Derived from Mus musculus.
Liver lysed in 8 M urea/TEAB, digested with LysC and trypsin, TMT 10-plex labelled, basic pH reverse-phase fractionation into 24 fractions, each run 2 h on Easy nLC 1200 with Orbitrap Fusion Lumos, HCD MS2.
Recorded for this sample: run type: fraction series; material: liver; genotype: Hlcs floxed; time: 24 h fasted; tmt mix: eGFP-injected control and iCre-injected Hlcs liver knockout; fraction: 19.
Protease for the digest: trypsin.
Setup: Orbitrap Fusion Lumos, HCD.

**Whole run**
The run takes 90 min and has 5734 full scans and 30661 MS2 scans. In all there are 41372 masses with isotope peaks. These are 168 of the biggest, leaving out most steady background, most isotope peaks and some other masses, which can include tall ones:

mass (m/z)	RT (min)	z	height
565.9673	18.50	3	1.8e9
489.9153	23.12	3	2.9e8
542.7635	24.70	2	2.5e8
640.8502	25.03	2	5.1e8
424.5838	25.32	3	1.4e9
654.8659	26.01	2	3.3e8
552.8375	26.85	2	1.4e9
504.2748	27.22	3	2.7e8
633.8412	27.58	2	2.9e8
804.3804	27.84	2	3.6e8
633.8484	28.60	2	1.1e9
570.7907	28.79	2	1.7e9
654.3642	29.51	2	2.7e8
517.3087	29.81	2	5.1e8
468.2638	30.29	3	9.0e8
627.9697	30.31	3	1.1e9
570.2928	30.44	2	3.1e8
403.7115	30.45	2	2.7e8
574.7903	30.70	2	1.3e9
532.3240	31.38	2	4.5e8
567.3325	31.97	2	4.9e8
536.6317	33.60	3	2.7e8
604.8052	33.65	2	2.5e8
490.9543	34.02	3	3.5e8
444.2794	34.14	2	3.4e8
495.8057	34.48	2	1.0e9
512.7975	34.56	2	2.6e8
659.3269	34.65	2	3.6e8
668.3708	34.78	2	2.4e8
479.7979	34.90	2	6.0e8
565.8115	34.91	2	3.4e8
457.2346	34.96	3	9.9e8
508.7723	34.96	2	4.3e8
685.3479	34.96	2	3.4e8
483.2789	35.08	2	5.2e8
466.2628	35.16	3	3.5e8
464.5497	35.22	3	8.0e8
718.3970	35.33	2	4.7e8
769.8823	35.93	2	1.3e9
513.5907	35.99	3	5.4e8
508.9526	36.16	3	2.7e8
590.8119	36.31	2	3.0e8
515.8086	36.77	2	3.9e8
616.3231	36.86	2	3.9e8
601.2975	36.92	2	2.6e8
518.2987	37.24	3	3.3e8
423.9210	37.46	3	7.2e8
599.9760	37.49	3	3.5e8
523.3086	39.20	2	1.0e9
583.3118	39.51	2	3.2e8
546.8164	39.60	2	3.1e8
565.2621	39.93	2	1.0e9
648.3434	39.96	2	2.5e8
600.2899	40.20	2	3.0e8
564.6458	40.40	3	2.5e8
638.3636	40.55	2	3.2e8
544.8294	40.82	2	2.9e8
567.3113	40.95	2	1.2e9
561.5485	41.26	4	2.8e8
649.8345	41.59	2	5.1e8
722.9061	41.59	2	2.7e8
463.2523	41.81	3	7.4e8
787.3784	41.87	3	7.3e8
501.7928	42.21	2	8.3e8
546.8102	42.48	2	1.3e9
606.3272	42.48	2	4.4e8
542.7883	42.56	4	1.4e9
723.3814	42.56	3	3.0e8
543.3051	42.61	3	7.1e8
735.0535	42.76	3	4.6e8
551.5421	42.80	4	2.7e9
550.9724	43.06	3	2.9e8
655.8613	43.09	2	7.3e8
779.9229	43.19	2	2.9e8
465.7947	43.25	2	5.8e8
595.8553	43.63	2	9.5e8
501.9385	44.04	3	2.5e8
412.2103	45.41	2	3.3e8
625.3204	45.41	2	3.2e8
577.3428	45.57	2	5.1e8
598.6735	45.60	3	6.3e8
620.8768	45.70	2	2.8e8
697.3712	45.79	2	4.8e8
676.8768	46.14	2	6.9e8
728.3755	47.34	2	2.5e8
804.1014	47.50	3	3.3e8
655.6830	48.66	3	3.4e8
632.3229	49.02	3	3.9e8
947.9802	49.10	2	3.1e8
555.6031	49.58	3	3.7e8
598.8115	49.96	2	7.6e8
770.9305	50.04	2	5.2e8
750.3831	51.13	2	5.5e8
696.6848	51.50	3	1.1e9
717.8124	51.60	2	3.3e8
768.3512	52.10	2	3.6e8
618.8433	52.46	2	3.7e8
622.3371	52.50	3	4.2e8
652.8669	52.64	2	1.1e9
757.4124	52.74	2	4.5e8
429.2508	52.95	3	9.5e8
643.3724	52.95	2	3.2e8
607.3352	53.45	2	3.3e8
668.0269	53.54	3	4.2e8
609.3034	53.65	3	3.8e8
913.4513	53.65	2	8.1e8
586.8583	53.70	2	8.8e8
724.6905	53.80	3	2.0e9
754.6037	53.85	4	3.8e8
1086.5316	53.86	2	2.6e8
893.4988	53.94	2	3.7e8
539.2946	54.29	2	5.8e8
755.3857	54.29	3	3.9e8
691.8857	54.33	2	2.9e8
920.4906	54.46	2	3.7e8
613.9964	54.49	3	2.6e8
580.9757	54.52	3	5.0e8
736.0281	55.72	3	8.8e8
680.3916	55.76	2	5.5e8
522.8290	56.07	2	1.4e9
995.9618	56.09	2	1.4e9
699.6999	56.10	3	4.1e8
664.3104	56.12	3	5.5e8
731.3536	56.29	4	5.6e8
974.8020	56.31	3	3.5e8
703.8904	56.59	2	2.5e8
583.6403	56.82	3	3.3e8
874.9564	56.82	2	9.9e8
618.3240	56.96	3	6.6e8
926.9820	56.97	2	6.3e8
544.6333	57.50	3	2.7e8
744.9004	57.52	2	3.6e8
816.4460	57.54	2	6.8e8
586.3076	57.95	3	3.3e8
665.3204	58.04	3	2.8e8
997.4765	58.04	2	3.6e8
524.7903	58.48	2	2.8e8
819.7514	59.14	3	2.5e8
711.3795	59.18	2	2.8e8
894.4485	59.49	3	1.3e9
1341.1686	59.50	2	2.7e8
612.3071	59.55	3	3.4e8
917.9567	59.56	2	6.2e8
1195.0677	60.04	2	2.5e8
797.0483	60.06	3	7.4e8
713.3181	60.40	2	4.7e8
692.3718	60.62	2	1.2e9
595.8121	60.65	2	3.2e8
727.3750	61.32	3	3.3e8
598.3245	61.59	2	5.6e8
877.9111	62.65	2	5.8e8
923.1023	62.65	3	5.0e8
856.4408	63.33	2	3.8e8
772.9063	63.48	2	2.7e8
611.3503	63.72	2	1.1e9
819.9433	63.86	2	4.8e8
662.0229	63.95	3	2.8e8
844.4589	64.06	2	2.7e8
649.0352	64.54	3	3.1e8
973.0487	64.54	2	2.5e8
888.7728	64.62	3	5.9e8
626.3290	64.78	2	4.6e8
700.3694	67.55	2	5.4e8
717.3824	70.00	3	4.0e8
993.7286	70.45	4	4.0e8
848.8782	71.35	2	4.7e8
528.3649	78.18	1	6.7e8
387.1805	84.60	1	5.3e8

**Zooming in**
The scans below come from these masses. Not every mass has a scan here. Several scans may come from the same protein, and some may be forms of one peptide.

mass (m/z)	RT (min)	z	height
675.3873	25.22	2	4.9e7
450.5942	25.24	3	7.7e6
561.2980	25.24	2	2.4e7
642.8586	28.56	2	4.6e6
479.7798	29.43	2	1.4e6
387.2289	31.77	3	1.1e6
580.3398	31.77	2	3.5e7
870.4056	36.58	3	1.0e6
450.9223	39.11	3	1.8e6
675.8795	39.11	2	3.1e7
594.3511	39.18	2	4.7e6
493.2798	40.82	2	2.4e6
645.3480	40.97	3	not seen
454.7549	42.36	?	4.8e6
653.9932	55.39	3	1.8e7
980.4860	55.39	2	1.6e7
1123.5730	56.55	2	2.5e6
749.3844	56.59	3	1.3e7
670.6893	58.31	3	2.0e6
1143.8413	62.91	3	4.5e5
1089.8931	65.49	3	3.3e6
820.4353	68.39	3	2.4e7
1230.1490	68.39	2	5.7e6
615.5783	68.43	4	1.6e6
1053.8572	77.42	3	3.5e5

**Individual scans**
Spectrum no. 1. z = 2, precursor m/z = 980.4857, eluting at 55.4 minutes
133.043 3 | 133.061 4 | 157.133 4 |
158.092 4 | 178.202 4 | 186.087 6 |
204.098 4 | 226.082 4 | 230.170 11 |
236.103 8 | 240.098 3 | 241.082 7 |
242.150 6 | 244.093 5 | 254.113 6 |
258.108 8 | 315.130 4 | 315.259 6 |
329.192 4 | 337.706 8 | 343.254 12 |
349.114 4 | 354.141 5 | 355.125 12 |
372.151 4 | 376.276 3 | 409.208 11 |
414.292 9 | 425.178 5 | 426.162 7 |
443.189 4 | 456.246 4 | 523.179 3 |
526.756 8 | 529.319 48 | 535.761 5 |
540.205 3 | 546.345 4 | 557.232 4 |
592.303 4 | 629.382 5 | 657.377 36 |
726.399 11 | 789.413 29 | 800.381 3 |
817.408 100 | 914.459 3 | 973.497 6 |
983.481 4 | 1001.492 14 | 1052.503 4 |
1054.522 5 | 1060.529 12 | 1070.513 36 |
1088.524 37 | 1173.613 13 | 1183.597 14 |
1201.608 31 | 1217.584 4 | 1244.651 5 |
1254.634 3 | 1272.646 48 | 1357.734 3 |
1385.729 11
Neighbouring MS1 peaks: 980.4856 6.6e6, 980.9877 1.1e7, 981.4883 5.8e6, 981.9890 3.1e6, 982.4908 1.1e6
Suggested sequence: [+229.1629]-IADQC[+57.0215]PSSLAIQENAN (high, 99%)
Fragment annotation: b5 = 817.408 | b10 = 1272.646 | b3 = 529.319 | b8 = 1088.524 | b4 = 657.377 | b8-18 = 1070.513 | b9 = 1201.608 | a5 = 789.413 | b9-18 = 1183.597 | b7 = 1001.492 | a9 = 1173.613 | b1 = 343.254 | a8 = 1060.529 | b11 = 1385.729 | intact tag = 230.170 | b2 = 414.292 | internal QE = 258.108 | a1 = 315.259 | y2-18 = 186.087 | a7 = 973.497 | internal IQ = 242.150 | a10 = 1244.651 | a4 = 629.382 | internal QEN-18 = 354.141 | internal DQ = 244.093 | internal QEN = 372.151 | b7-18 = 983.481 | internal PSSLA = 456.246 | y1 = 133.061 | internal ADQ = 315.130 | y5-18 = 557.232 | internal QENA = 443.189 | y2 = 204.098 | b10-18 = 1254.634 | b6 = 914.459 | a11 = 1357.734 | internal QE-18 = 240.098 | b5-17 = 800.381 | Imm-C(cam) = 133.043

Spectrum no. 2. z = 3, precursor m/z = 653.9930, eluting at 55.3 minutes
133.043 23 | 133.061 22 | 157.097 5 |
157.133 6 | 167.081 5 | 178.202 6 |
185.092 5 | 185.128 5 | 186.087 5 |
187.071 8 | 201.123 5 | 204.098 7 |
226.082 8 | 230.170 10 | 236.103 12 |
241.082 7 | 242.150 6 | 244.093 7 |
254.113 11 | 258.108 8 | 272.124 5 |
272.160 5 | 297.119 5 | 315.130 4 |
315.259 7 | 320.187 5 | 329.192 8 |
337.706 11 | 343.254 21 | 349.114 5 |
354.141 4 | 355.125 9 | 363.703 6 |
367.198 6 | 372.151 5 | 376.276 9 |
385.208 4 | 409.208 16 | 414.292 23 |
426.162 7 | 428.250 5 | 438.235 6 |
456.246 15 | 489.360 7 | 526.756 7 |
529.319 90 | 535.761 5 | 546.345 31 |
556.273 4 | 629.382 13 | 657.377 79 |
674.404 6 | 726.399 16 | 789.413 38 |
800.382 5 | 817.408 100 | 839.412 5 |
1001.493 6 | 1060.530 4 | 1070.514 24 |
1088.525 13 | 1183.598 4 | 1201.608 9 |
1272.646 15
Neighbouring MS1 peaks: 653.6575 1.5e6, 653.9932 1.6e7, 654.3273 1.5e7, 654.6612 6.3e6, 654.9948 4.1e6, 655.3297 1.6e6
The same neutral mass as scan 1, at another charge and at about the same time. Recurring here: scan 1's b4, b5, b7, b8, b9, b10, y1 and y2.
Suggested sequence: [+229.1629]-IADQC[+57.0215]PSSLAIQENAN (high, 99%)
Fragment annotation: b5 = 817.408 | b3 = 529.319 | b4 = 657.377 | a5 = 789.413 | b8-18 = 1070.514 | b2 = 414.292 | Imm-C(cam) = 133.043 | y1 = 133.061 | b1 = 343.254 | b10 = 1272.646 | internal PSSLA = 456.246 | b8 = 1088.525 | a4 = 629.382 | internal PSS-18 = 254.113 | intact tag = 230.170 | b9 = 1201.608 | internal QE = 258.108 | y2-17 = 187.071 | internal DQ = 244.093 | a1 = 315.259 | y2 = 204.098 | internal LA-28 = 157.133 | b7 = 1001.493 | internal IQ = 242.150 | internal PS = 185.092 | b5-17 = 800.382 | internal SLA = 272.160 | internal PS-18 = 167.081 | internal QEN = 372.151 | internal PS-28 = 157.097 | internal SL = 201.123 | internal LA = 185.128 | internal PSS = 272.124 | y2-18 = 186.087 | b9-18 = 1183.598 | a8 = 1060.530 | internal ADQ = 315.130 | internal QEN-18 = 354.141 | internal PSSL = 385.208

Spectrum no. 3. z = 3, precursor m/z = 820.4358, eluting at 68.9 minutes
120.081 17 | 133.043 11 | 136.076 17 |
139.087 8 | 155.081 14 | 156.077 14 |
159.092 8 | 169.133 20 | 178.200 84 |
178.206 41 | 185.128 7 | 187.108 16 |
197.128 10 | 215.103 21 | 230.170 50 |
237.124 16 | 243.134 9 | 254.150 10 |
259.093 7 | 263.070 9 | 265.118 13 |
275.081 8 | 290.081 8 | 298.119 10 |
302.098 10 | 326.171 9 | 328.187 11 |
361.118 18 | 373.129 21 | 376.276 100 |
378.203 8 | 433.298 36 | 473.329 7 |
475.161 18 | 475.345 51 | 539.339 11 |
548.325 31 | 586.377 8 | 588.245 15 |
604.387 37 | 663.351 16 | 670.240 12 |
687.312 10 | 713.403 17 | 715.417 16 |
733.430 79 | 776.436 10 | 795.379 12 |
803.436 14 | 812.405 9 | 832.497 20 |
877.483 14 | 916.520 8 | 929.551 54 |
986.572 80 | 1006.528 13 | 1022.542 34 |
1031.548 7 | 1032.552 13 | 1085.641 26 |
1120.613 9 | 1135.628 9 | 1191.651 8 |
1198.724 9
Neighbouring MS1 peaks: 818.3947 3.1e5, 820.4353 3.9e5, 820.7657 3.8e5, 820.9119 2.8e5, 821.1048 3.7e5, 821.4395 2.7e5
Suggested sequence: GGC[+57.0215]EAIVDTGTSLLVGPVEEVK[+229.1629] (high, 99%)
Fragment annotation: y1 = 376.276 | y7 = 986.572 | y4 = 733.430 | y6 = 929.551 | y2 = 475.345 | intact tag = 230.170 | y3 = 604.387 | y8 = 1085.641 | internal VD = 215.103 | y5 = 832.497 | internal PV-28 = 169.133 | b5 = 475.161 | internal C[+57.0215]EA = 361.118 | y4-18 = 715.417 | internal VD-28 = 187.108 | b6 = 588.245 | internal GP = 155.081 | Imm-C(cam) = 133.043 | internal IVD = 328.187 | internal PV = 197.128 | b7 = 687.312 | internal VGP = 254.150 | y9 = 1198.724 | internal PVE = 326.171 | y3-18 = 586.377 | internal C[+57.0215]E = 290.081 | b3 = 275.081 | internal EE = 259.093 | internal AI = 185.128

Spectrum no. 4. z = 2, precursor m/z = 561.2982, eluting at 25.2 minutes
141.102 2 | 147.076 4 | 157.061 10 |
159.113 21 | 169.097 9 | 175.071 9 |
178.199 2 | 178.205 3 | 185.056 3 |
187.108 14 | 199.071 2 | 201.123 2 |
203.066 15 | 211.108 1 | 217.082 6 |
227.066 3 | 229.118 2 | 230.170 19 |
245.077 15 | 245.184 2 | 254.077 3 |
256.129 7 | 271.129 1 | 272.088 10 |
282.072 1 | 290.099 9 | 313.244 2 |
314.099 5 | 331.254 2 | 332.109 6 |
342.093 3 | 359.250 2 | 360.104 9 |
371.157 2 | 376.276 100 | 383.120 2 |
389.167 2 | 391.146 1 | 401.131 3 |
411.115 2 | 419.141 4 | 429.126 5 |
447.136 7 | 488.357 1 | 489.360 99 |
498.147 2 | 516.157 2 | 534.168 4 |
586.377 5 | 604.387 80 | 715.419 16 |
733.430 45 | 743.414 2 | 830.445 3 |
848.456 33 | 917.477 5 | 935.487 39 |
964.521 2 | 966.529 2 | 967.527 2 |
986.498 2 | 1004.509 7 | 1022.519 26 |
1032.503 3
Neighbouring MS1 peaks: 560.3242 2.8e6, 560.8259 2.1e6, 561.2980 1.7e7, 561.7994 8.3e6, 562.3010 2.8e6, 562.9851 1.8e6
Suggested sequence: VSSDEDLK[+229.1629] (high, 99%)
Fragment annotation: y1 = 376.276 | y2 = 489.360 | y3 = 604.387 | y4 = 733.430 | y6 = 935.487 | y5 = 848.456 | y7 = 1022.519 | a2 = 159.113 | intact tag = 230.170 | y4-18 = 715.419 | internal DE = 245.077 | internal SD = 203.066 | b2 = 187.108 | internal SSD-18 = 272.088 | internal SS-18 = 157.061 | b2-18 = 169.097 | internal SS = 175.071 | internal DED = 360.104 | internal SSD = 290.099 | internal SDED = 447.136 | y7-18 = 1004.509 | b3-18 = 256.129 | internal DE-28 = 217.082 | internal SDE = 332.109 | internal SDE-18 = 314.099 | y6-18 = 917.477 | y3-18 = 586.377 | internal SS-28 = 147.076 | internal SSDE = 419.141 | internal DE-18 = 227.066 | internal DED-18 = 342.093 | internal SD-18 = 185.056 | y5-18 = 830.445 | internal DL-28 = 201.123 | b4-18 = 371.157 | b4 = 389.167 | internal DL = 229.118 | y1-17 = 359.250

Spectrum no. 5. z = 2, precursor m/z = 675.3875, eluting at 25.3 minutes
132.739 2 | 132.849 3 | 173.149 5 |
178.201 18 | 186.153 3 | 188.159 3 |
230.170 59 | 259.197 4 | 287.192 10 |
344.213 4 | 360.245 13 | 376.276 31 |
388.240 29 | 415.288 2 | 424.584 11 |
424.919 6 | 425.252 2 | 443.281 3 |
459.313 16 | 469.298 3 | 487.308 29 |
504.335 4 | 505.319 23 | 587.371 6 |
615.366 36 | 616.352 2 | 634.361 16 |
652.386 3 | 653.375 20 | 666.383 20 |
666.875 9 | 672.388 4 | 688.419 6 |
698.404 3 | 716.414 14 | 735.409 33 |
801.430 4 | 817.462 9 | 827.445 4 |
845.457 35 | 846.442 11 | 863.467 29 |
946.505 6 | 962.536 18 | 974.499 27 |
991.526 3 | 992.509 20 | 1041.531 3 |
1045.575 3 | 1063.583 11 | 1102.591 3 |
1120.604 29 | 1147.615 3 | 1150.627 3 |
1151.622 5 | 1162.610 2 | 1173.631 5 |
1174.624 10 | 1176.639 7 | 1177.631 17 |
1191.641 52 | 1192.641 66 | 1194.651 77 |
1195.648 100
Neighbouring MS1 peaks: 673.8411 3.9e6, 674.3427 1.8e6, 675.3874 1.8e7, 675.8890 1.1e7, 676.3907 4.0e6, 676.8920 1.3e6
Suggested sequence: [+229.1629]-GTVQTEEK[+229.1629] (high, 99%)
Fragment annotation: intact tag = 230.170 | b4 = 615.366 | b6 = 845.457 | y4 = 735.409 | y1 = 376.276 | b2 = 388.240 | b3 = 487.308 | y5 = 863.467 | b7 = 974.499 | y2 = 505.319 | p-18^2+ = 666.383 | y6 = 962.536 | y3 = 634.361 | a3 = 459.313 | b5 = 716.414 | a2 = 360.245 | y5-17 = 846.442 | y7 = 1063.583 | b1 = 287.192 | p-17^2+ = 666.875 | a6 = 817.462 | a4 = 587.371 | a5 = 688.419 | a7 = 946.505 | b6-18 = 827.445 | a1 = 259.197 | b5-18 = 698.404 | y7-18 = 1045.575 | b3-18 = 469.298 | y3-18 = 616.352

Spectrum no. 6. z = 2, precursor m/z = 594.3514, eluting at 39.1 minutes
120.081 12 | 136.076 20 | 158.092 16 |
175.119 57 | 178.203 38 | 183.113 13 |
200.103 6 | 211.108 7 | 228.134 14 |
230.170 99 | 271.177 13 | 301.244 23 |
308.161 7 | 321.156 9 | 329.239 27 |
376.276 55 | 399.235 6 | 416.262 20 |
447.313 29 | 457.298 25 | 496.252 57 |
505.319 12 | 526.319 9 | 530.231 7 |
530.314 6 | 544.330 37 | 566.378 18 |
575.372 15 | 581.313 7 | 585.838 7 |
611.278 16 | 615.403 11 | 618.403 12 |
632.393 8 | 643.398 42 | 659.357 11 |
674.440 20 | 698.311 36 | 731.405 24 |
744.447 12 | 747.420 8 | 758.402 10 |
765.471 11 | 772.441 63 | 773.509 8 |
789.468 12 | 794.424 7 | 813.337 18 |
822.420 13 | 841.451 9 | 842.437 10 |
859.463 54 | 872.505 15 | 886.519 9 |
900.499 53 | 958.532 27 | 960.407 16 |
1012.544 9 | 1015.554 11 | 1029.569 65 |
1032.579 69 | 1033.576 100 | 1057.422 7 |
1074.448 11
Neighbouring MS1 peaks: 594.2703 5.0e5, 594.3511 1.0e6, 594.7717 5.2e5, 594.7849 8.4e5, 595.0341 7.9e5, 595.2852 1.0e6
Suggested sequence: [+229.1629]-VQSVEQIR (high, 99%)
Fragment annotation: intact tag = 230.170 | b5 = 772.441 | y1 = 175.119 | y7 = 859.463 | b6 = 900.499 | b4 = 643.398 | b3 = 544.330 | b1 = 329.239 | b2 = 457.298 | y6 = 731.405 | a1 = 301.244 | y3 = 416.262 | y1-17 = 158.092 | a6 = 872.505 | y2-17 = 271.177 | a5 = 744.447 | a4 = 615.403 | y7-17 = 842.437 | y7-18 = 841.451 | b3-18 = 526.319 | p-17^2+ = 585.838 | y3-17 = 399.235

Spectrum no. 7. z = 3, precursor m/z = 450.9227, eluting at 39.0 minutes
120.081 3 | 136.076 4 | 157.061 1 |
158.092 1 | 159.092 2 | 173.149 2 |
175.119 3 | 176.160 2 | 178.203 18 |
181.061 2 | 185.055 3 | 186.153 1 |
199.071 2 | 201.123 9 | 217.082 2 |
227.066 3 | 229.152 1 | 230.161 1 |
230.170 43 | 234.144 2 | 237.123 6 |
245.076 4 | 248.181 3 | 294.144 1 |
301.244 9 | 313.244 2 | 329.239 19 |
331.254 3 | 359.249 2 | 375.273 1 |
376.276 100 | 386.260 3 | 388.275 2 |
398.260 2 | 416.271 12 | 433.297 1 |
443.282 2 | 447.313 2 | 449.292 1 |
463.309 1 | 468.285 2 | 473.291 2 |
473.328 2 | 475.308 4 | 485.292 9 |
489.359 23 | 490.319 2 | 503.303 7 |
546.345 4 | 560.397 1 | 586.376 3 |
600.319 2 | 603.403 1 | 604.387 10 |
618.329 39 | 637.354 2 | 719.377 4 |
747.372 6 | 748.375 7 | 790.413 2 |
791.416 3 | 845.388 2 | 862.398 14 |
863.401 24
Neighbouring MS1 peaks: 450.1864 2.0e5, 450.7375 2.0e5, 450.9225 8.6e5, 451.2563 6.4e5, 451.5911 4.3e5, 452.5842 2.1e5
Compared with scan 4, the neutral mass is about 229.16 Da heavier. Shared peaks include scan 4's y1, y2 and y3. Shifted by that mass: that scan's b2 to 416.271, b4 to 618.329.
Suggested sequence: [+229.1629]-VSSDEDLK[+229.1629] (high, 99%)
Fragment annotation: y1 = 376.276 | intact tag = 230.170 | b4 = 618.329 | y2 = 489.359 | b1 = 329.239 | b6 = 862.398 | b2 = 416.271 | y3 = 604.387 | a1 = 301.244 | b3-18 = 485.292 | b3 = 503.303 | b5 = 747.372 | a5 = 719.377 | a3 = 475.308 | internal DE = 245.076 | internal DE-18 = 227.066 | y3-18 = 586.376 | a2 = 388.275 | y1-17 = 359.249 | b2-18 = 398.260 | b4-18 = 600.319 | internal DE-28 = 217.082

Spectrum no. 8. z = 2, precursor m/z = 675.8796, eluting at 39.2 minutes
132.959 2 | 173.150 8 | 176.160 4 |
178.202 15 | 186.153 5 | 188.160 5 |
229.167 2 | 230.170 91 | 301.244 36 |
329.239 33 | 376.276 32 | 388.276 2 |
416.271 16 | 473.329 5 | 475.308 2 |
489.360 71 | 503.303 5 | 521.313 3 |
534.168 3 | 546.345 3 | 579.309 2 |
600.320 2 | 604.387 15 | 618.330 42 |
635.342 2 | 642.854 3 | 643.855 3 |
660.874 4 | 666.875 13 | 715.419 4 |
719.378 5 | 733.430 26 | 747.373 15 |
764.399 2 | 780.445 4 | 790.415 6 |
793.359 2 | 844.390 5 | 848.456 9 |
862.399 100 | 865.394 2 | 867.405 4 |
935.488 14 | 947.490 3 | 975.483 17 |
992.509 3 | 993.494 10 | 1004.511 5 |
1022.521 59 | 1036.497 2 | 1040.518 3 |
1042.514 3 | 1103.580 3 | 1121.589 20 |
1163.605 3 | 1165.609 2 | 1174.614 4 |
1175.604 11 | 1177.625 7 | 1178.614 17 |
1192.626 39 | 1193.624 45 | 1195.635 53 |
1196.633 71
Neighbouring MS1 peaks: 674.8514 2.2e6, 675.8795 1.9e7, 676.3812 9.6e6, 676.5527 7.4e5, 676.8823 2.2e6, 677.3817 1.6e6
Same neutral mass as scan 7, at another charge and at about the same time. The peaks in common include scan 7's b2, b3, b4, b5, b6, y1, y2 and y3.
Suggested sequence: [+229.1629]-VSSDEDLK[+229.1629] (high, 99%)
Fragment annotation: b6 = 862.399 | intact tag = 230.170 | y2 = 489.360 | y7 = 1022.521 | b4 = 618.330 | a1 = 301.244 | b1 = 329.239 | y1 = 376.276 | y4 = 733.430 | b7 = 975.483 | b2 = 416.271 | b5 = 747.373 | y3 = 604.387 | y6 = 935.488 | p-18^2+ = 666.875 | y5 = 848.456 | b3 = 503.303 | y7-18 = 1004.511 | a5 = 719.378 | b6-18 = 844.390 | y4-18 = 715.419 | a7 = 947.490 | a2 = 388.276 | b4-18 = 600.320 | a3 = 475.308

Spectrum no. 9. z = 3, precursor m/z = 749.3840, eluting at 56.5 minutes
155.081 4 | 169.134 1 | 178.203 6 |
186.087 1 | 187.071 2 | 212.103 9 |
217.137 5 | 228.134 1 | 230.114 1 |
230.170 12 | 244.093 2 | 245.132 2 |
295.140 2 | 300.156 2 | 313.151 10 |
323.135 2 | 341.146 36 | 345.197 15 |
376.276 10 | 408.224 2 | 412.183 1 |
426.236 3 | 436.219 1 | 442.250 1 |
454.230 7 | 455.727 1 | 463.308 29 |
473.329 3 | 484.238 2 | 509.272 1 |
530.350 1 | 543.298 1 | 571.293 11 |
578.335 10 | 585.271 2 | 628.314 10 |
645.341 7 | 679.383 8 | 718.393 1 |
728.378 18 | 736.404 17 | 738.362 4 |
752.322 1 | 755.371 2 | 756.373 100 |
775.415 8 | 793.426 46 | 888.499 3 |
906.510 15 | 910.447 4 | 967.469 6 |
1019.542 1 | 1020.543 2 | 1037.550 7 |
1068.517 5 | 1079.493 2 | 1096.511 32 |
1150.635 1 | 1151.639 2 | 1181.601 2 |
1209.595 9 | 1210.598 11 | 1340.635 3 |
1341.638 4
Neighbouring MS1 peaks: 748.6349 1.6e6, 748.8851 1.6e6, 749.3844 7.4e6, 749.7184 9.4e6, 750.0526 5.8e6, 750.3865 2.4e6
Suggested sequence: [+229.1629]-DPEGQPGGELMLGGTDSK[+229.1629] (high, 99%)
Fragment annotation: b5 = 756.373 | y6 = 793.426 | internal PGGE = 341.146 | b9 = 1096.511 | y2 = 463.308 | a5 = 728.378 | y5 = 736.404 | b1 = 345.197 | y7 = 906.510 | intact tag = 230.170 | b10 isotope = 1210.598 | b3 = 571.293 | y3 = 578.335 | b4 = 628.314 | y1 = 376.276 | internal PGG = 212.103 | b10 = 1209.595 | y6-18 = 775.415 | y4 = 679.383 | internal PGGEL = 454.230 | y8 = 1037.550 | b8 = 967.469 | a9 = 1068.517 | internal LM-28 = 217.137 | internal PG = 155.081 | b11 isotope = 1341.638 | b7 = 910.447 | b5-18 = 738.362 | y7-18 = 888.499 | b11 = 1340.635 | internal GGE = 244.093 | internal PGGELM = 585.271 | b9-17 = 1079.493 | a10 = 1181.601 | internal LM = 245.132 | internal GEL = 300.156 | internal EG = 187.071 | y5-18 = 718.393 | b2 = 442.250 | internal GQ = 186.087 | y9 = 1150.635 | internal LGG = 228.134 | a3 = 543.298 | internal PEGQ = 412.183 | y8-18 = 1019.542

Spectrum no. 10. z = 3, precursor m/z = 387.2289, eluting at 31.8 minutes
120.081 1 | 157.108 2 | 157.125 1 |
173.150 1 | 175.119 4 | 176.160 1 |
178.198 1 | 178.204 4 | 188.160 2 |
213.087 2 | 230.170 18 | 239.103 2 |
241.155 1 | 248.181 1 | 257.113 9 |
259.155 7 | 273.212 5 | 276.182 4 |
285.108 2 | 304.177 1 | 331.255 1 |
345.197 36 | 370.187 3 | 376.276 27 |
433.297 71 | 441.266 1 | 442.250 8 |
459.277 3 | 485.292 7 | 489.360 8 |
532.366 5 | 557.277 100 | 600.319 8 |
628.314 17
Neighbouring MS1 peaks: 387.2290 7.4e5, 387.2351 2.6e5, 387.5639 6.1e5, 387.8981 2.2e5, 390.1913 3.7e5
Suggested sequence: [+229.1629]-DPDAVGK[+229.1629] (high, 99%)
Fragment annotation: b3 = 557.277 | y2 = 433.297 | b1 = 345.197 | y1 = 376.276 | intact tag = 230.170 | b4 = 628.314 | b2 = 442.250 | a4 = 600.319 | y3 = 532.366 | internal PD = 213.087

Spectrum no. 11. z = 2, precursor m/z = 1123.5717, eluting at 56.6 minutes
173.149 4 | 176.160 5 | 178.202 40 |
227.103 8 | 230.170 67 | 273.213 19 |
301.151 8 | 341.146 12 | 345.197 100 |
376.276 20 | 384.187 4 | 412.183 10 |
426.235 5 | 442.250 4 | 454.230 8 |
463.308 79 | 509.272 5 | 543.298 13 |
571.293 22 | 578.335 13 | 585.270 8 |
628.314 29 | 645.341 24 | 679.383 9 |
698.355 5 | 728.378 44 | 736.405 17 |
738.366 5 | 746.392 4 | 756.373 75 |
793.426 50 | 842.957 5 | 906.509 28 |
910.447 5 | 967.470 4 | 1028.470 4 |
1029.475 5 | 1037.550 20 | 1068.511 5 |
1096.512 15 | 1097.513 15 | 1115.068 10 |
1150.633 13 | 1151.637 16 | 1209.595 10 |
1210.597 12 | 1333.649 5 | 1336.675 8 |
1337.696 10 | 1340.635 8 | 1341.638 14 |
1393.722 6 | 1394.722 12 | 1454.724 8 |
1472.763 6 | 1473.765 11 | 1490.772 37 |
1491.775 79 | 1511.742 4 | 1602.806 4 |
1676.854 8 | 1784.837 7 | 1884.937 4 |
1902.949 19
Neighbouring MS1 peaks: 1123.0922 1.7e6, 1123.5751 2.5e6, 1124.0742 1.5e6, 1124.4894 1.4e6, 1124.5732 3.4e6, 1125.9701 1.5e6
The same neutral mass as scan 9, at another charge and at about the same time. Recurring here: scan 9's y2, y3, y4, y5, y6, y7, y8 and y9.
Suggested sequence: [+229.1629]-DPEGQPGGELMLGGTDSK[+229.1629] (high, 99%)
Fragment annotation: b1 = 345.197 | y2 = 463.308 | b5 = 756.373 | intact tag = 230.170 | y6 = 793.426 | a5 = 728.378 | y13 = 1490.772 | b4 = 628.314 | y7 = 906.509 | b3 = 571.293 | y8 = 1037.550 | y1 = 376.276 | y5 = 736.405 | y9 isotope = 1151.637 | b9 isotope = 1097.513 | b9 = 1096.512 | y9 = 1150.633 | a3 = 543.298 | y3 = 578.335 | b10 isotope = 1210.597 | internal PGGE = 341.146 | b10 = 1209.595 | p-17^2+ = 1115.068 | internal PEGQ = 412.183 | y4 = 679.383 | internal PGGEL = 454.230 | b11 = 1340.635 | internal PGGELM = 585.270 | internal PE = 227.103 | y13-18 = 1472.763 | y12 = 1393.722 | a9 = 1068.511 | b5-18 = 738.366 | b7 = 910.447 | y17-17 = 1884.937 | b2 = 442.250 | b8 = 967.470

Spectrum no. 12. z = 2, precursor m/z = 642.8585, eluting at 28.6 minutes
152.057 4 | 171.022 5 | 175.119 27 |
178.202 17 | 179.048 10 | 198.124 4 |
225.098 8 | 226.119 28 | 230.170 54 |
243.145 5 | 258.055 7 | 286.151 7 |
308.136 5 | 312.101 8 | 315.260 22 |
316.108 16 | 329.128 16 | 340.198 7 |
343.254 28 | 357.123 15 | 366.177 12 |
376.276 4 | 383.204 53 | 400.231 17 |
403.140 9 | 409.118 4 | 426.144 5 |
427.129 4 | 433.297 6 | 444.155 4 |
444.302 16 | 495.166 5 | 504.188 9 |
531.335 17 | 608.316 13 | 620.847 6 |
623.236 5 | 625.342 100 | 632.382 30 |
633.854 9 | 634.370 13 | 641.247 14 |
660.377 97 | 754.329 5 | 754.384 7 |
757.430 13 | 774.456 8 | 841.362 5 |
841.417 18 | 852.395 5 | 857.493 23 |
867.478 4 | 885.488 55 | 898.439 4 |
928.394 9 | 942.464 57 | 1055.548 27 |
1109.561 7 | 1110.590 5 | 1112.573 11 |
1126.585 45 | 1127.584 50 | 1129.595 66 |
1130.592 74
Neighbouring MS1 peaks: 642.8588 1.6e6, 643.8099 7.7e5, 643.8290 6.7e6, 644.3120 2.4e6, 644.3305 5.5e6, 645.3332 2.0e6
Suggested sequence: [+229.1629]-LTSEPQPQR (high, 99%)
Fragment annotation: y5 = 625.342 | b4 = 660.377 | y8 = 942.464 | b6 = 885.488 | intact tag = 230.170 | y3-17 = 383.204 | a4 = 632.382 | b1 = 343.254 | internal PQ = 226.119 | y1 = 175.119 | a6 = 857.493 | a1 = 315.260 | y7 = 841.417 | b3 = 531.335 | y3 = 400.231 | b2 = 444.302 | b5 = 757.430 | y5-17 = 608.316 | p-18^2+ = 633.854 | y2-17 = 286.151 | y6 = 754.384 | b8 = 1110.590 | b6-18 = 867.478 | internal PQ-28 = 198.124

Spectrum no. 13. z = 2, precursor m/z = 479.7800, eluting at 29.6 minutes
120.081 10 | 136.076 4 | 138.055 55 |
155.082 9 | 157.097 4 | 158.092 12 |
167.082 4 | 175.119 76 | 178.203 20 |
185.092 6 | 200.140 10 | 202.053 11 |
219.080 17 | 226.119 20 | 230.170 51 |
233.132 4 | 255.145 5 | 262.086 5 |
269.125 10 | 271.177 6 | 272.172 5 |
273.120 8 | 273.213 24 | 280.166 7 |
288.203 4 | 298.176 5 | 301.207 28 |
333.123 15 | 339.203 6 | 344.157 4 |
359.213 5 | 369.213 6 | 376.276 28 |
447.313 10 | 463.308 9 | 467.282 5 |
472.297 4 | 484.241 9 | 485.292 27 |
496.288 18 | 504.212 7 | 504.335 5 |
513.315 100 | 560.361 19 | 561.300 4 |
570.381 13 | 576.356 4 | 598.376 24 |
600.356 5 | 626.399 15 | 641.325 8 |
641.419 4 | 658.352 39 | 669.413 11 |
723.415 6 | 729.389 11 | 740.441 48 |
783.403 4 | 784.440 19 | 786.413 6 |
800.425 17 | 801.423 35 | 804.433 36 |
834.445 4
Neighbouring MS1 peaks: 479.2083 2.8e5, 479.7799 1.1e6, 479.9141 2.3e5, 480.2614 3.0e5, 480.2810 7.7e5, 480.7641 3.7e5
Suggested sequence: [+229.1629]-APSLADR (high, 99%)
Fragment annotation: y1 = 175.119 | intact tag = 230.170 | y6 = 658.352 | b1 = 301.207 | b3 = 485.292 | b4 = 598.376 | a1 = 273.213 | b6 = 784.440 | a4 = 570.381 | y1-17 = 158.092 | b5 = 669.413 | internal PSLAD = 484.241 | y2-17 = 273.120 | y6-17 = 641.325 | internal PSL-18 = 280.166 | internal PSLA = 369.213 | internal PSL = 298.176 | b3-18 = 467.282 | y5 = 561.300 | a5 = 641.419 | y3-17 = 344.157

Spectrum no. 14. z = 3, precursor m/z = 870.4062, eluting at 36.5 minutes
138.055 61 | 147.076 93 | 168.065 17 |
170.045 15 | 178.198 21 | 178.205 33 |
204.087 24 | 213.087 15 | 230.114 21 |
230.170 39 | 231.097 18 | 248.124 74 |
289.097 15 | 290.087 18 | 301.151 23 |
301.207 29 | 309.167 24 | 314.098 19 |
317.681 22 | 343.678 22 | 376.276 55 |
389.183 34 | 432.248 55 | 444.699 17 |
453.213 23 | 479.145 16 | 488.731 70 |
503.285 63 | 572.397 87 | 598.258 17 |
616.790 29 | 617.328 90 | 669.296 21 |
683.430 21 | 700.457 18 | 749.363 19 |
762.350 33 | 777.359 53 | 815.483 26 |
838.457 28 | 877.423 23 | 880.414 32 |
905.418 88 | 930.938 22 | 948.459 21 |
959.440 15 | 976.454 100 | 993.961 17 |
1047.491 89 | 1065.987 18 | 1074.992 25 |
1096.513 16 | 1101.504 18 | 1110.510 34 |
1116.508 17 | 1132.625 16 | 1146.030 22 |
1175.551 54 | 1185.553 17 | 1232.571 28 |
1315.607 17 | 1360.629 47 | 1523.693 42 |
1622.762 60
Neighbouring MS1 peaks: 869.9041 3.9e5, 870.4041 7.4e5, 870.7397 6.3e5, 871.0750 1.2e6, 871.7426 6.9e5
Suggested sequence: [+229.1629]-AMANC[+57.0215]QAAQGQYVHTGSSGAAATQ (high, 99%)
Fragment annotation: b7 = 976.454 | y1 = 147.076 | b4 = 617.328 | b8 = 1047.491 | b6 = 905.418 | y2 = 248.124 | b3 = 503.285 | b13 = 1622.762 | b2 = 432.248 | b9 = 1175.551 | b5 = 777.359 | b11 = 1360.629 | b12 = 1523.693 | intact tag = 230.170 | b20^2+ = 1110.510 | b14^2+ = 880.414 | b1 = 301.207 | b10 = 1232.571 | b19^2+ = 1074.992 | y3-18 = 301.151 | a6 = 877.423 | b15^2+ = 930.938 | b21^2+ = 1146.030 | y2-18 = 230.114 | a7 = 948.459 | a5 = 749.363 | b19-18^2+ = 1065.987 | b20-18^2+ = 1101.504 | y2-17 = 231.097 | b17-18^2+ = 993.961 | internal C[+57.0215]Q = 289.097 | b16^2+ = 959.440

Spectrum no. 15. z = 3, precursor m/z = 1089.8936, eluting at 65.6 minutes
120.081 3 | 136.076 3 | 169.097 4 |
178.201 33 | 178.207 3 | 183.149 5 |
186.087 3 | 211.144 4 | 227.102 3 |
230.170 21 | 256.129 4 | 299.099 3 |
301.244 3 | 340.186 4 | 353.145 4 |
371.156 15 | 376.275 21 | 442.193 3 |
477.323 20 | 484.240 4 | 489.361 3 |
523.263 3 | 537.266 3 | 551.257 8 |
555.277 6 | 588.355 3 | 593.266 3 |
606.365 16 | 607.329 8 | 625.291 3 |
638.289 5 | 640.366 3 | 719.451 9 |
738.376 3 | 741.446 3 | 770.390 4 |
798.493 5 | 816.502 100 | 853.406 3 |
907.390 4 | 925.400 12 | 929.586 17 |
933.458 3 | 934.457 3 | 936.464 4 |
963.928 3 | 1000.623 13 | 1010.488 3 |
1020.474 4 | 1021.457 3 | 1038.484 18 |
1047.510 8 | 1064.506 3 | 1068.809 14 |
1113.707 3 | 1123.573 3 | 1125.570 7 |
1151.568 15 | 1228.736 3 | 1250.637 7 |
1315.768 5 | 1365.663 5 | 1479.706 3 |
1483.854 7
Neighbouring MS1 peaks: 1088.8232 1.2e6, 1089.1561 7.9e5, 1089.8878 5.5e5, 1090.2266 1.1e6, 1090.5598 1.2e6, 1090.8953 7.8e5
Suggested sequence: NADLHSGTELIVDNSM[+15.9949]APASDLALPLETK[+229.1629] (high, 99%)
Fragment annotation: y5 = 816.502 | y1 = 376.275 | intact tag = 230.170 | y2 = 477.323 | b10 = 1038.484 | y6 = 929.586 | y3 = 606.365 | internal PASD = 371.156 | b11 = 1151.568 | y7 = 1000.623 | b9 = 925.400 | y4 = 719.451 | b5 = 551.257 | y12 = 1483.854 | b12 = 1250.637 | internal PASDLA = 555.277 | internal LP-28 = 183.149 | y5-18 = 798.493 | b6 = 638.289 | b13 = 1365.663 | y10 = 1315.768 | internal PLE = 340.186 | internal PAS = 256.129 | b9-18 = 907.390 | internal LP = 211.144 | b20^2+ = 1020.474 | internal AP = 169.097 | internal PASDL = 484.240 | y8 = 1113.707 | y3-18 = 588.355 | y9 = 1228.736 | a10 = 1010.488 | b10-17 = 1021.457 | a11 = 1123.573 | b2 = 186.087 | b14 = 1479.706 | a5 = 523.263

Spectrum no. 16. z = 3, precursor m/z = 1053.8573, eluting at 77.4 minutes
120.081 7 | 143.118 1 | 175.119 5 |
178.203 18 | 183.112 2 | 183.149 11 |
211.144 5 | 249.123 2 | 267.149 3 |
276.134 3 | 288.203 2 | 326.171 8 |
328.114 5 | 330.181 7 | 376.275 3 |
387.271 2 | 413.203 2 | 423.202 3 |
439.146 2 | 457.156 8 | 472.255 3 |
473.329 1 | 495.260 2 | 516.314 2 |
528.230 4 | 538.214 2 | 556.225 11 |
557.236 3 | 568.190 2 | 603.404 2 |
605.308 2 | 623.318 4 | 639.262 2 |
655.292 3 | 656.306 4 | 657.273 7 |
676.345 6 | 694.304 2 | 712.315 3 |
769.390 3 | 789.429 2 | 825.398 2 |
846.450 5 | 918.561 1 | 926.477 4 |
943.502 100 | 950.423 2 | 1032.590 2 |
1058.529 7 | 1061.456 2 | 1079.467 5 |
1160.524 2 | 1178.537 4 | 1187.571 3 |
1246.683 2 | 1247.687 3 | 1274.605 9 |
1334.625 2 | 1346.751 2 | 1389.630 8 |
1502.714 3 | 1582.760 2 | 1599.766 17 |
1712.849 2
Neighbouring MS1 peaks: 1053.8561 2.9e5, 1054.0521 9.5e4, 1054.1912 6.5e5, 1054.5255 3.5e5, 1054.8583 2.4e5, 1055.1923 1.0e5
Suggested sequence: VTFFQPDDEVVGILPLDSEDPGLC[+57.0215]EVIR (high, 99%)
Fragment annotation: y8 = 943.502 | y14 = 1599.766 | internal PDDEV = 556.225 | internal LP-28 = 183.149 | y11 = 1274.605 | y12 = 1389.630 | internal PDDE = 457.156 | internal PLD = 326.171 | y9 = 1058.529 | internal PLDSED = 657.273 | b3-18 = 330.181 | Imm-F = 120.081 | y5 = 676.345 | y7 = 846.450 | b9 = 1079.467 | y1 = 175.119 | internal LP = 211.144 | internal PDD = 328.114 | y8-17 = 926.477 | internal PGLC[+57.0215]EV = 656.306 | b5 = 623.318 | b10 = 1178.537 | y8^2+ = 472.255 | internal FFQ = 423.202 | y13 = 1502.714 | internal PDDEVV = 655.292 | internal FQ = 276.134 | internal PGLC[+57.0215]E = 557.236 | y10 = 1187.571 | y2 = 288.203 | y3 = 387.271 | internal TF = 249.123 | b4 = 495.260 | b5-18 = 605.308 | internal PLDS = 413.203 | b9-18 = 1061.456 | b2-18 = 183.112 | b12 = 1334.625 | b10-18 = 1160.524 | y4 = 516.314 | b8 = 950.423 | y6 = 789.429 | y15 = 1712.849

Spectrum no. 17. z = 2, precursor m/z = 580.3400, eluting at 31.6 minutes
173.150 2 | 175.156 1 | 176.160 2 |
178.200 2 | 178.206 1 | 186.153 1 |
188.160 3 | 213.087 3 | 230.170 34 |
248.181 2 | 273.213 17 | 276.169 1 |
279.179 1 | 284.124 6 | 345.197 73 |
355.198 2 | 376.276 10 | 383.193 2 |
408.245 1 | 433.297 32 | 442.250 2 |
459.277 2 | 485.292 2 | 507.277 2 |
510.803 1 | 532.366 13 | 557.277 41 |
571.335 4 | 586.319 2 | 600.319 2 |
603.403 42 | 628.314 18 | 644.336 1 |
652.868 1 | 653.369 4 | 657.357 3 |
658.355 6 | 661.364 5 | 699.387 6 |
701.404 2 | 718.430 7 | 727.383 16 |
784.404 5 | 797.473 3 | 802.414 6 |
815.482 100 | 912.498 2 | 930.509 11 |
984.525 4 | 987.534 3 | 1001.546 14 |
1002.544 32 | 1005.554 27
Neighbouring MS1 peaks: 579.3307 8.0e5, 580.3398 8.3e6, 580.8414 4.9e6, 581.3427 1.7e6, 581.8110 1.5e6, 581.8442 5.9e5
Same neutral mass as scan 10, in a different charge state and at about the same time. Shared peaks include that scan's b1, b2, b3, b4, y1, y2 and y3.
Suggested sequence: [+229.1629]-DPDAVGK[+229.1629] (high, 99%)
Fragment annotation: y6 = 815.482 | b1 = 345.197 | y4 = 603.403 | b3 = 557.277 | intact tag = 230.170 | y2 = 433.297 | b4 = 628.314 | b5 = 727.383 | y3 = 532.366 | y1 = 376.276 | y5 = 718.430 | a5 = 699.387 | internal PDA = 284.124 | b6 = 784.404 | p-18^2+ = 571.335 | internal PD = 213.087 | y6-18 = 797.473 | a4 = 600.319 | y5-17 = 701.404 | b2 = 442.250 | internal PDAV = 383.193 | y6^2+ = 408.245

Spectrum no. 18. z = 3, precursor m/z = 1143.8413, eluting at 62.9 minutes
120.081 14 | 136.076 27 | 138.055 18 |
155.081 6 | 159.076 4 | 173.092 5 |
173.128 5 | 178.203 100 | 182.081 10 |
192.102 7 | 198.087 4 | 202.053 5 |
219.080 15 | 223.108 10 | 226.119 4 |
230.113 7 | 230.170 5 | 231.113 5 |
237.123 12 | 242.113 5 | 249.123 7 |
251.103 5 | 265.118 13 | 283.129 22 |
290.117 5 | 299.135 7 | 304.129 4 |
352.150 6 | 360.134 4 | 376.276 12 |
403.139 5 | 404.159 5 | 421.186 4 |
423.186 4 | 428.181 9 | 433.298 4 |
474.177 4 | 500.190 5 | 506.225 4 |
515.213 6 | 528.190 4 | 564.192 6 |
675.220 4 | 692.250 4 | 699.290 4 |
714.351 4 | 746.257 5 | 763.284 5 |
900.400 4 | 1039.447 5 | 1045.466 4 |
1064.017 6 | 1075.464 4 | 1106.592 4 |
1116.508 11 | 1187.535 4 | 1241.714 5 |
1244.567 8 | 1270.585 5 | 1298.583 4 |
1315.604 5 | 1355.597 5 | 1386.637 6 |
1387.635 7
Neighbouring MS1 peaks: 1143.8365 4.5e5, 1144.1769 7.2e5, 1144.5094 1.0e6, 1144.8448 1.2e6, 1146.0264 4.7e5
Suggested sequence: AM[+15.9949]ANC[+57.0215]QAAQGQYVHTGSSGAAATQSLFTASYTY (fairly high, 90%)
Fragment annotation: Imm-Y = 136.076 | y2 = 283.129 | b2 = 219.080 | Imm-F = 120.081 | y2-18 = 265.118 | y1 = 182.081 | y3-18 = 428.181 | y4-18 = 515.213 | b2-64 = 155.081 | b5 = 564.192 | internal SYT = 352.150 | b7 = 763.284 | b4 = 404.159 | b3 = 290.117 | b7-17 = 746.257 | internal NC[+57.0215]Q = 403.139 | b21^2+ = 1039.447 | b5-64 = 500.190 | b7-64 = 699.290 | internal ANC[+57.0215]Q = 474.177 | b3-64 = 226.119 | internal C[+57.0215]QA = 360.134 | internal TASY = 423.186 | b6 = 692.250 | b6-17 = 675.220

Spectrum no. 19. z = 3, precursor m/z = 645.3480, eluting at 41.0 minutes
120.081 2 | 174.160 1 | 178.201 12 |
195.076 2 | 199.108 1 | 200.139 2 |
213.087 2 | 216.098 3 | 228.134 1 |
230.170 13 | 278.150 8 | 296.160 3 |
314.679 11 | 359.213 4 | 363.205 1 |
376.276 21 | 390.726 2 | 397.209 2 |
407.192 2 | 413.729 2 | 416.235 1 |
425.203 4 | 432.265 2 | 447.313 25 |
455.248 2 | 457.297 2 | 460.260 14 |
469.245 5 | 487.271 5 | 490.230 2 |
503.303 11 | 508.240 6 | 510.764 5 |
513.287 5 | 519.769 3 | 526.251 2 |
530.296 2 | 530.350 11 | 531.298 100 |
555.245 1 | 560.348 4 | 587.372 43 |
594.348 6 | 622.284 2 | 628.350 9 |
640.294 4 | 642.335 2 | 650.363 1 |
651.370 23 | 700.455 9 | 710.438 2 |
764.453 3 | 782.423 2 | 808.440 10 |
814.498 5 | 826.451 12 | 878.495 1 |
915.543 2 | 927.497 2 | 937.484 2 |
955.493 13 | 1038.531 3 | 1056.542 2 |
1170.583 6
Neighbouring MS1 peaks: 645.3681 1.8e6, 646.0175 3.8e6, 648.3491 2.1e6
Suggested sequence: [+229.1629]-ETAPPTETNLGM[+15.9949]AK[+229.1629] (high, 99%)
Fragment annotation: b3 = 531.298 | y4-64 = 587.372 | y2 = 447.313 | y4 = 651.370 | y1 = 376.276 | b2 = 460.260 | b7 = 955.493 | intact tag = 230.170 | b6 = 826.451 | y3-64 = 530.350 | a3 = 503.303 | b6-18 = 808.440 | b4 = 628.350 | y5-64 = 700.455 | internal PPT-18 = 278.150 | y3 = 594.348 | b9 = 1170.583 | b3-18 = 513.287 | y6-64 = 814.498 | internal PPTETN = 640.294 | b1 = 359.213 | internal PPTE = 425.203 | y5 = 764.453 | internal TN = 216.098 | b8-18 = 1038.531 | internal PPT = 296.160 | y7-64 = 915.543 | b8 = 1056.542 | a7 = 927.497 | a2 = 432.265 | internal NL-28 = 200.139 | internal PPTET = 526.251 | b7-18 = 937.484 | internal NL = 228.134 | internal PT = 199.108 | y6 = 878.495

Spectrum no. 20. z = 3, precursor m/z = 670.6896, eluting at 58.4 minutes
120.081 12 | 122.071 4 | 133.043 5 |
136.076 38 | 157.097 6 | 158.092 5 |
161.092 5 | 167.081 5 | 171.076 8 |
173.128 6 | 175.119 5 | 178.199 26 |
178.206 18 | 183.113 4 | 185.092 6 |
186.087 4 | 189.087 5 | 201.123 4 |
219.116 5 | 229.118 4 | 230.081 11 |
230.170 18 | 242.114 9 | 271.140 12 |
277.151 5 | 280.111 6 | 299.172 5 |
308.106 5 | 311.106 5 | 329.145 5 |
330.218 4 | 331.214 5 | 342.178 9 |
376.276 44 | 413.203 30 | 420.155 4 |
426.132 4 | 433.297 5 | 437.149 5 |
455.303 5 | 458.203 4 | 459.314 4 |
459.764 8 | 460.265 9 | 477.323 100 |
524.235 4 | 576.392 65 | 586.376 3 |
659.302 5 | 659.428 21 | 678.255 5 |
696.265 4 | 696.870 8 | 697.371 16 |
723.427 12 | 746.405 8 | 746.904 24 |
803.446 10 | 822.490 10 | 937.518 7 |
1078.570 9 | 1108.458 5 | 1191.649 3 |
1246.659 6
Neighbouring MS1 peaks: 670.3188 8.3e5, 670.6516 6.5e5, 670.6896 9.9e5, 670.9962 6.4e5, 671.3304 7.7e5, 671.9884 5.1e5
Suggested sequence: GVNAIVYM[+15.9949]IDAADREK[+229.1629] (low, 50%)
Fragment annotation: y1 = 376.276 | Imm-Y = 136.076 | intact tag = 230.170 | b3 = 271.140 | y6^2+ isotope = 460.265 | b4 = 342.178 | y6^2+ = 459.764 | b2 = 157.097 | y3^2+ = 331.214

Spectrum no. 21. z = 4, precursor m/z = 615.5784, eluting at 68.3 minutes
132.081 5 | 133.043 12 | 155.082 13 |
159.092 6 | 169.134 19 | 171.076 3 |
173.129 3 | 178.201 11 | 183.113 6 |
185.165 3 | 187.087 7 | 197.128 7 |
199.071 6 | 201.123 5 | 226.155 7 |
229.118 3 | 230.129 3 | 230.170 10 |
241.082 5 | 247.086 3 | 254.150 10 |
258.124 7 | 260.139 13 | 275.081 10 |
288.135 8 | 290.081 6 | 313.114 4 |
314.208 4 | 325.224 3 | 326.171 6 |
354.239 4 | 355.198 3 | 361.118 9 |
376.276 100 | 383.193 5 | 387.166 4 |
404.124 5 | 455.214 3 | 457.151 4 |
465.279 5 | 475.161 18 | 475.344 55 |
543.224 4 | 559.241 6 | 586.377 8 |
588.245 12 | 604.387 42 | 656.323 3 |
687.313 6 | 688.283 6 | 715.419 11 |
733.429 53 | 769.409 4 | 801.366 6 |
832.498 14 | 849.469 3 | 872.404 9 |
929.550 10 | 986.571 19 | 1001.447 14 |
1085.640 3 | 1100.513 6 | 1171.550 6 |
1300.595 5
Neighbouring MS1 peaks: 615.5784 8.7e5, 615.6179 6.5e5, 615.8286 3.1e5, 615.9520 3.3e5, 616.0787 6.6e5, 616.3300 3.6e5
The same neutral mass as scan 3, at another charge. Recurring here: scan 3's y1, y2, y3, y4, y5, y6, y7 and y8.
Suggested sequence: GGC[+57.0215]EAIVDTGTSLLVGPVEEVK[+229.1629] (high, 99%)
Fragment annotation: y1 = 376.276 | y2 = 475.344 | y4 = 733.429 | y3 = 604.387 | internal PV-28 = 169.134 | y7 = 986.571 | b5 = 475.161 | y5 = 832.498 | internal GP = 155.082 | Imm-C(cam) = 133.043 | b6 = 588.245 | y4-18 = 715.419 | intact tag = 230.170 | b3 = 275.081 | internal VGP = 254.150 | y6 = 929.550 | internal C[+57.0215]EA = 361.118 | y3-18 = 586.377 | internal PV = 197.128 | internal PVE = 326.171 | internal SL-18 = 183.113 | internal C[+57.0215]E = 290.081 | b7 = 687.313 | internal GPVE = 383.193 | b4 = 404.124 | y6^2+ = 465.279 | internal SL = 201.123 | internal SLL = 314.208 | b5-18 = 457.151 | a3 = 247.086 | y8 = 1085.640 | internal PVEE = 455.214 | internal VE = 229.118 | internal SL-28 = 173.129

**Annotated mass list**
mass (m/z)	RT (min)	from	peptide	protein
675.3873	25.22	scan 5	[+229.1629]-GTVQTEEK[+229.1629]	Map4
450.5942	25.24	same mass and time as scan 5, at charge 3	[+229.1629]-GTVQTEEK[+229.1629]	Map4
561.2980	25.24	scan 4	VSSDEDLK[+229.1629]	Snx5
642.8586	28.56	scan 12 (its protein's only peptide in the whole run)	[+229.1629]-LTSEPQPQR	Rab14 (rests on one peptide)
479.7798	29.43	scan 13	[+229.1629]-APSLADR	Gatad2b
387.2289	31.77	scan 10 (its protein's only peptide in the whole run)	[+229.1629]-DPDAVGK[+229.1629]	Ndufa9 (rests on one peptide)
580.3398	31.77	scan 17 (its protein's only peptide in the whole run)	[+229.1629]-DPDAVGK[+229.1629]	Ndufa9 (rests on one peptide)
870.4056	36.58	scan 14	[+229.1629]-AMANC[+57.0215]QAAQGQYVHTGSSGAAATQ	Aldob
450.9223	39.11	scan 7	[+229.1629]-VSSDEDLK[+229.1629]	Snx5
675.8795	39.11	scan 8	[+229.1629]-VSSDEDLK[+229.1629]	Snx5
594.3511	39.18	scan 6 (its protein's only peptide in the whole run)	[+229.1629]-VQSVEQIR	Ctbp1 (or a close relative) (rests on one peptide)
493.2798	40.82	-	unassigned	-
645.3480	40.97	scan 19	[+229.1629]-ETAPPTETNLGM[+15.9949]AK[+229.1629]	Map4
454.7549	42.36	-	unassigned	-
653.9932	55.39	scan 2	[+229.1629]-IADQC[+57.0215]PSSLAIQENAN	Aldob
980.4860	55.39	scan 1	[+229.1629]-IADQC[+57.0215]PSSLAIQENAN	Aldob
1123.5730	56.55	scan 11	[+229.1629]-DPEGQPGGELMLGGTDSK[+229.1629]	Ctsd
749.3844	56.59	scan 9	[+229.1629]-DPEGQPGGELMLGGTDSK[+229.1629]	Ctsd
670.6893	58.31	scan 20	GVNAIVYM[+15.9949]IDAADREK[+229.1629] (uncertain)	Arl8b, if the peptide is right
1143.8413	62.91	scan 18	AM[+15.9949]ANC[+57.0215]QAAQGQYVHTGSSGAAATQSLFTASYTY	Aldob
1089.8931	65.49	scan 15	NADLHSGTELIVDNSM[+15.9949]APASDLALPLETK[+229.1629]	Map4
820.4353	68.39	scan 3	GGC[+57.0215]EAIVDTGTSLLVGPVEEVK[+229.1629]	Ctsd
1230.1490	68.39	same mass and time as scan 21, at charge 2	GGC[+57.0215]EAIVDTGTSLLVGPVEEVK[+229.1629]	Ctsd
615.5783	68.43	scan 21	GGC[+57.0215]EAIVDTGTSLLVGPVEEVK[+229.1629]	Ctsd
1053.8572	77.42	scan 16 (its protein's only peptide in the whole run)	VTFFQPDDEVVGILPLDSEDPGLC[+57.0215]EVIR	Cryzl1 (rests on one peptide)

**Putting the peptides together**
- Scans 1, 2, 14 and 18: 3 peptides of Fructose-bisphosphate aldolase B (Aldob, Q91Y97). These scans cover residues 154-169 and 332-364 of its 364 residues.
- Scans 3, 9, 11 and 21: 2 peptides of Cathepsin D (Ctsd, P18242). These scans cover residues 234-251 and 286-307 of its 410 residues.
- Scans 5, 15 and 19: 3 peptides of Microtubule-associated protein 4 (Map4, P27546). These scans cover residues 459-472, 529-557 and 567-574 of its 1125 residues.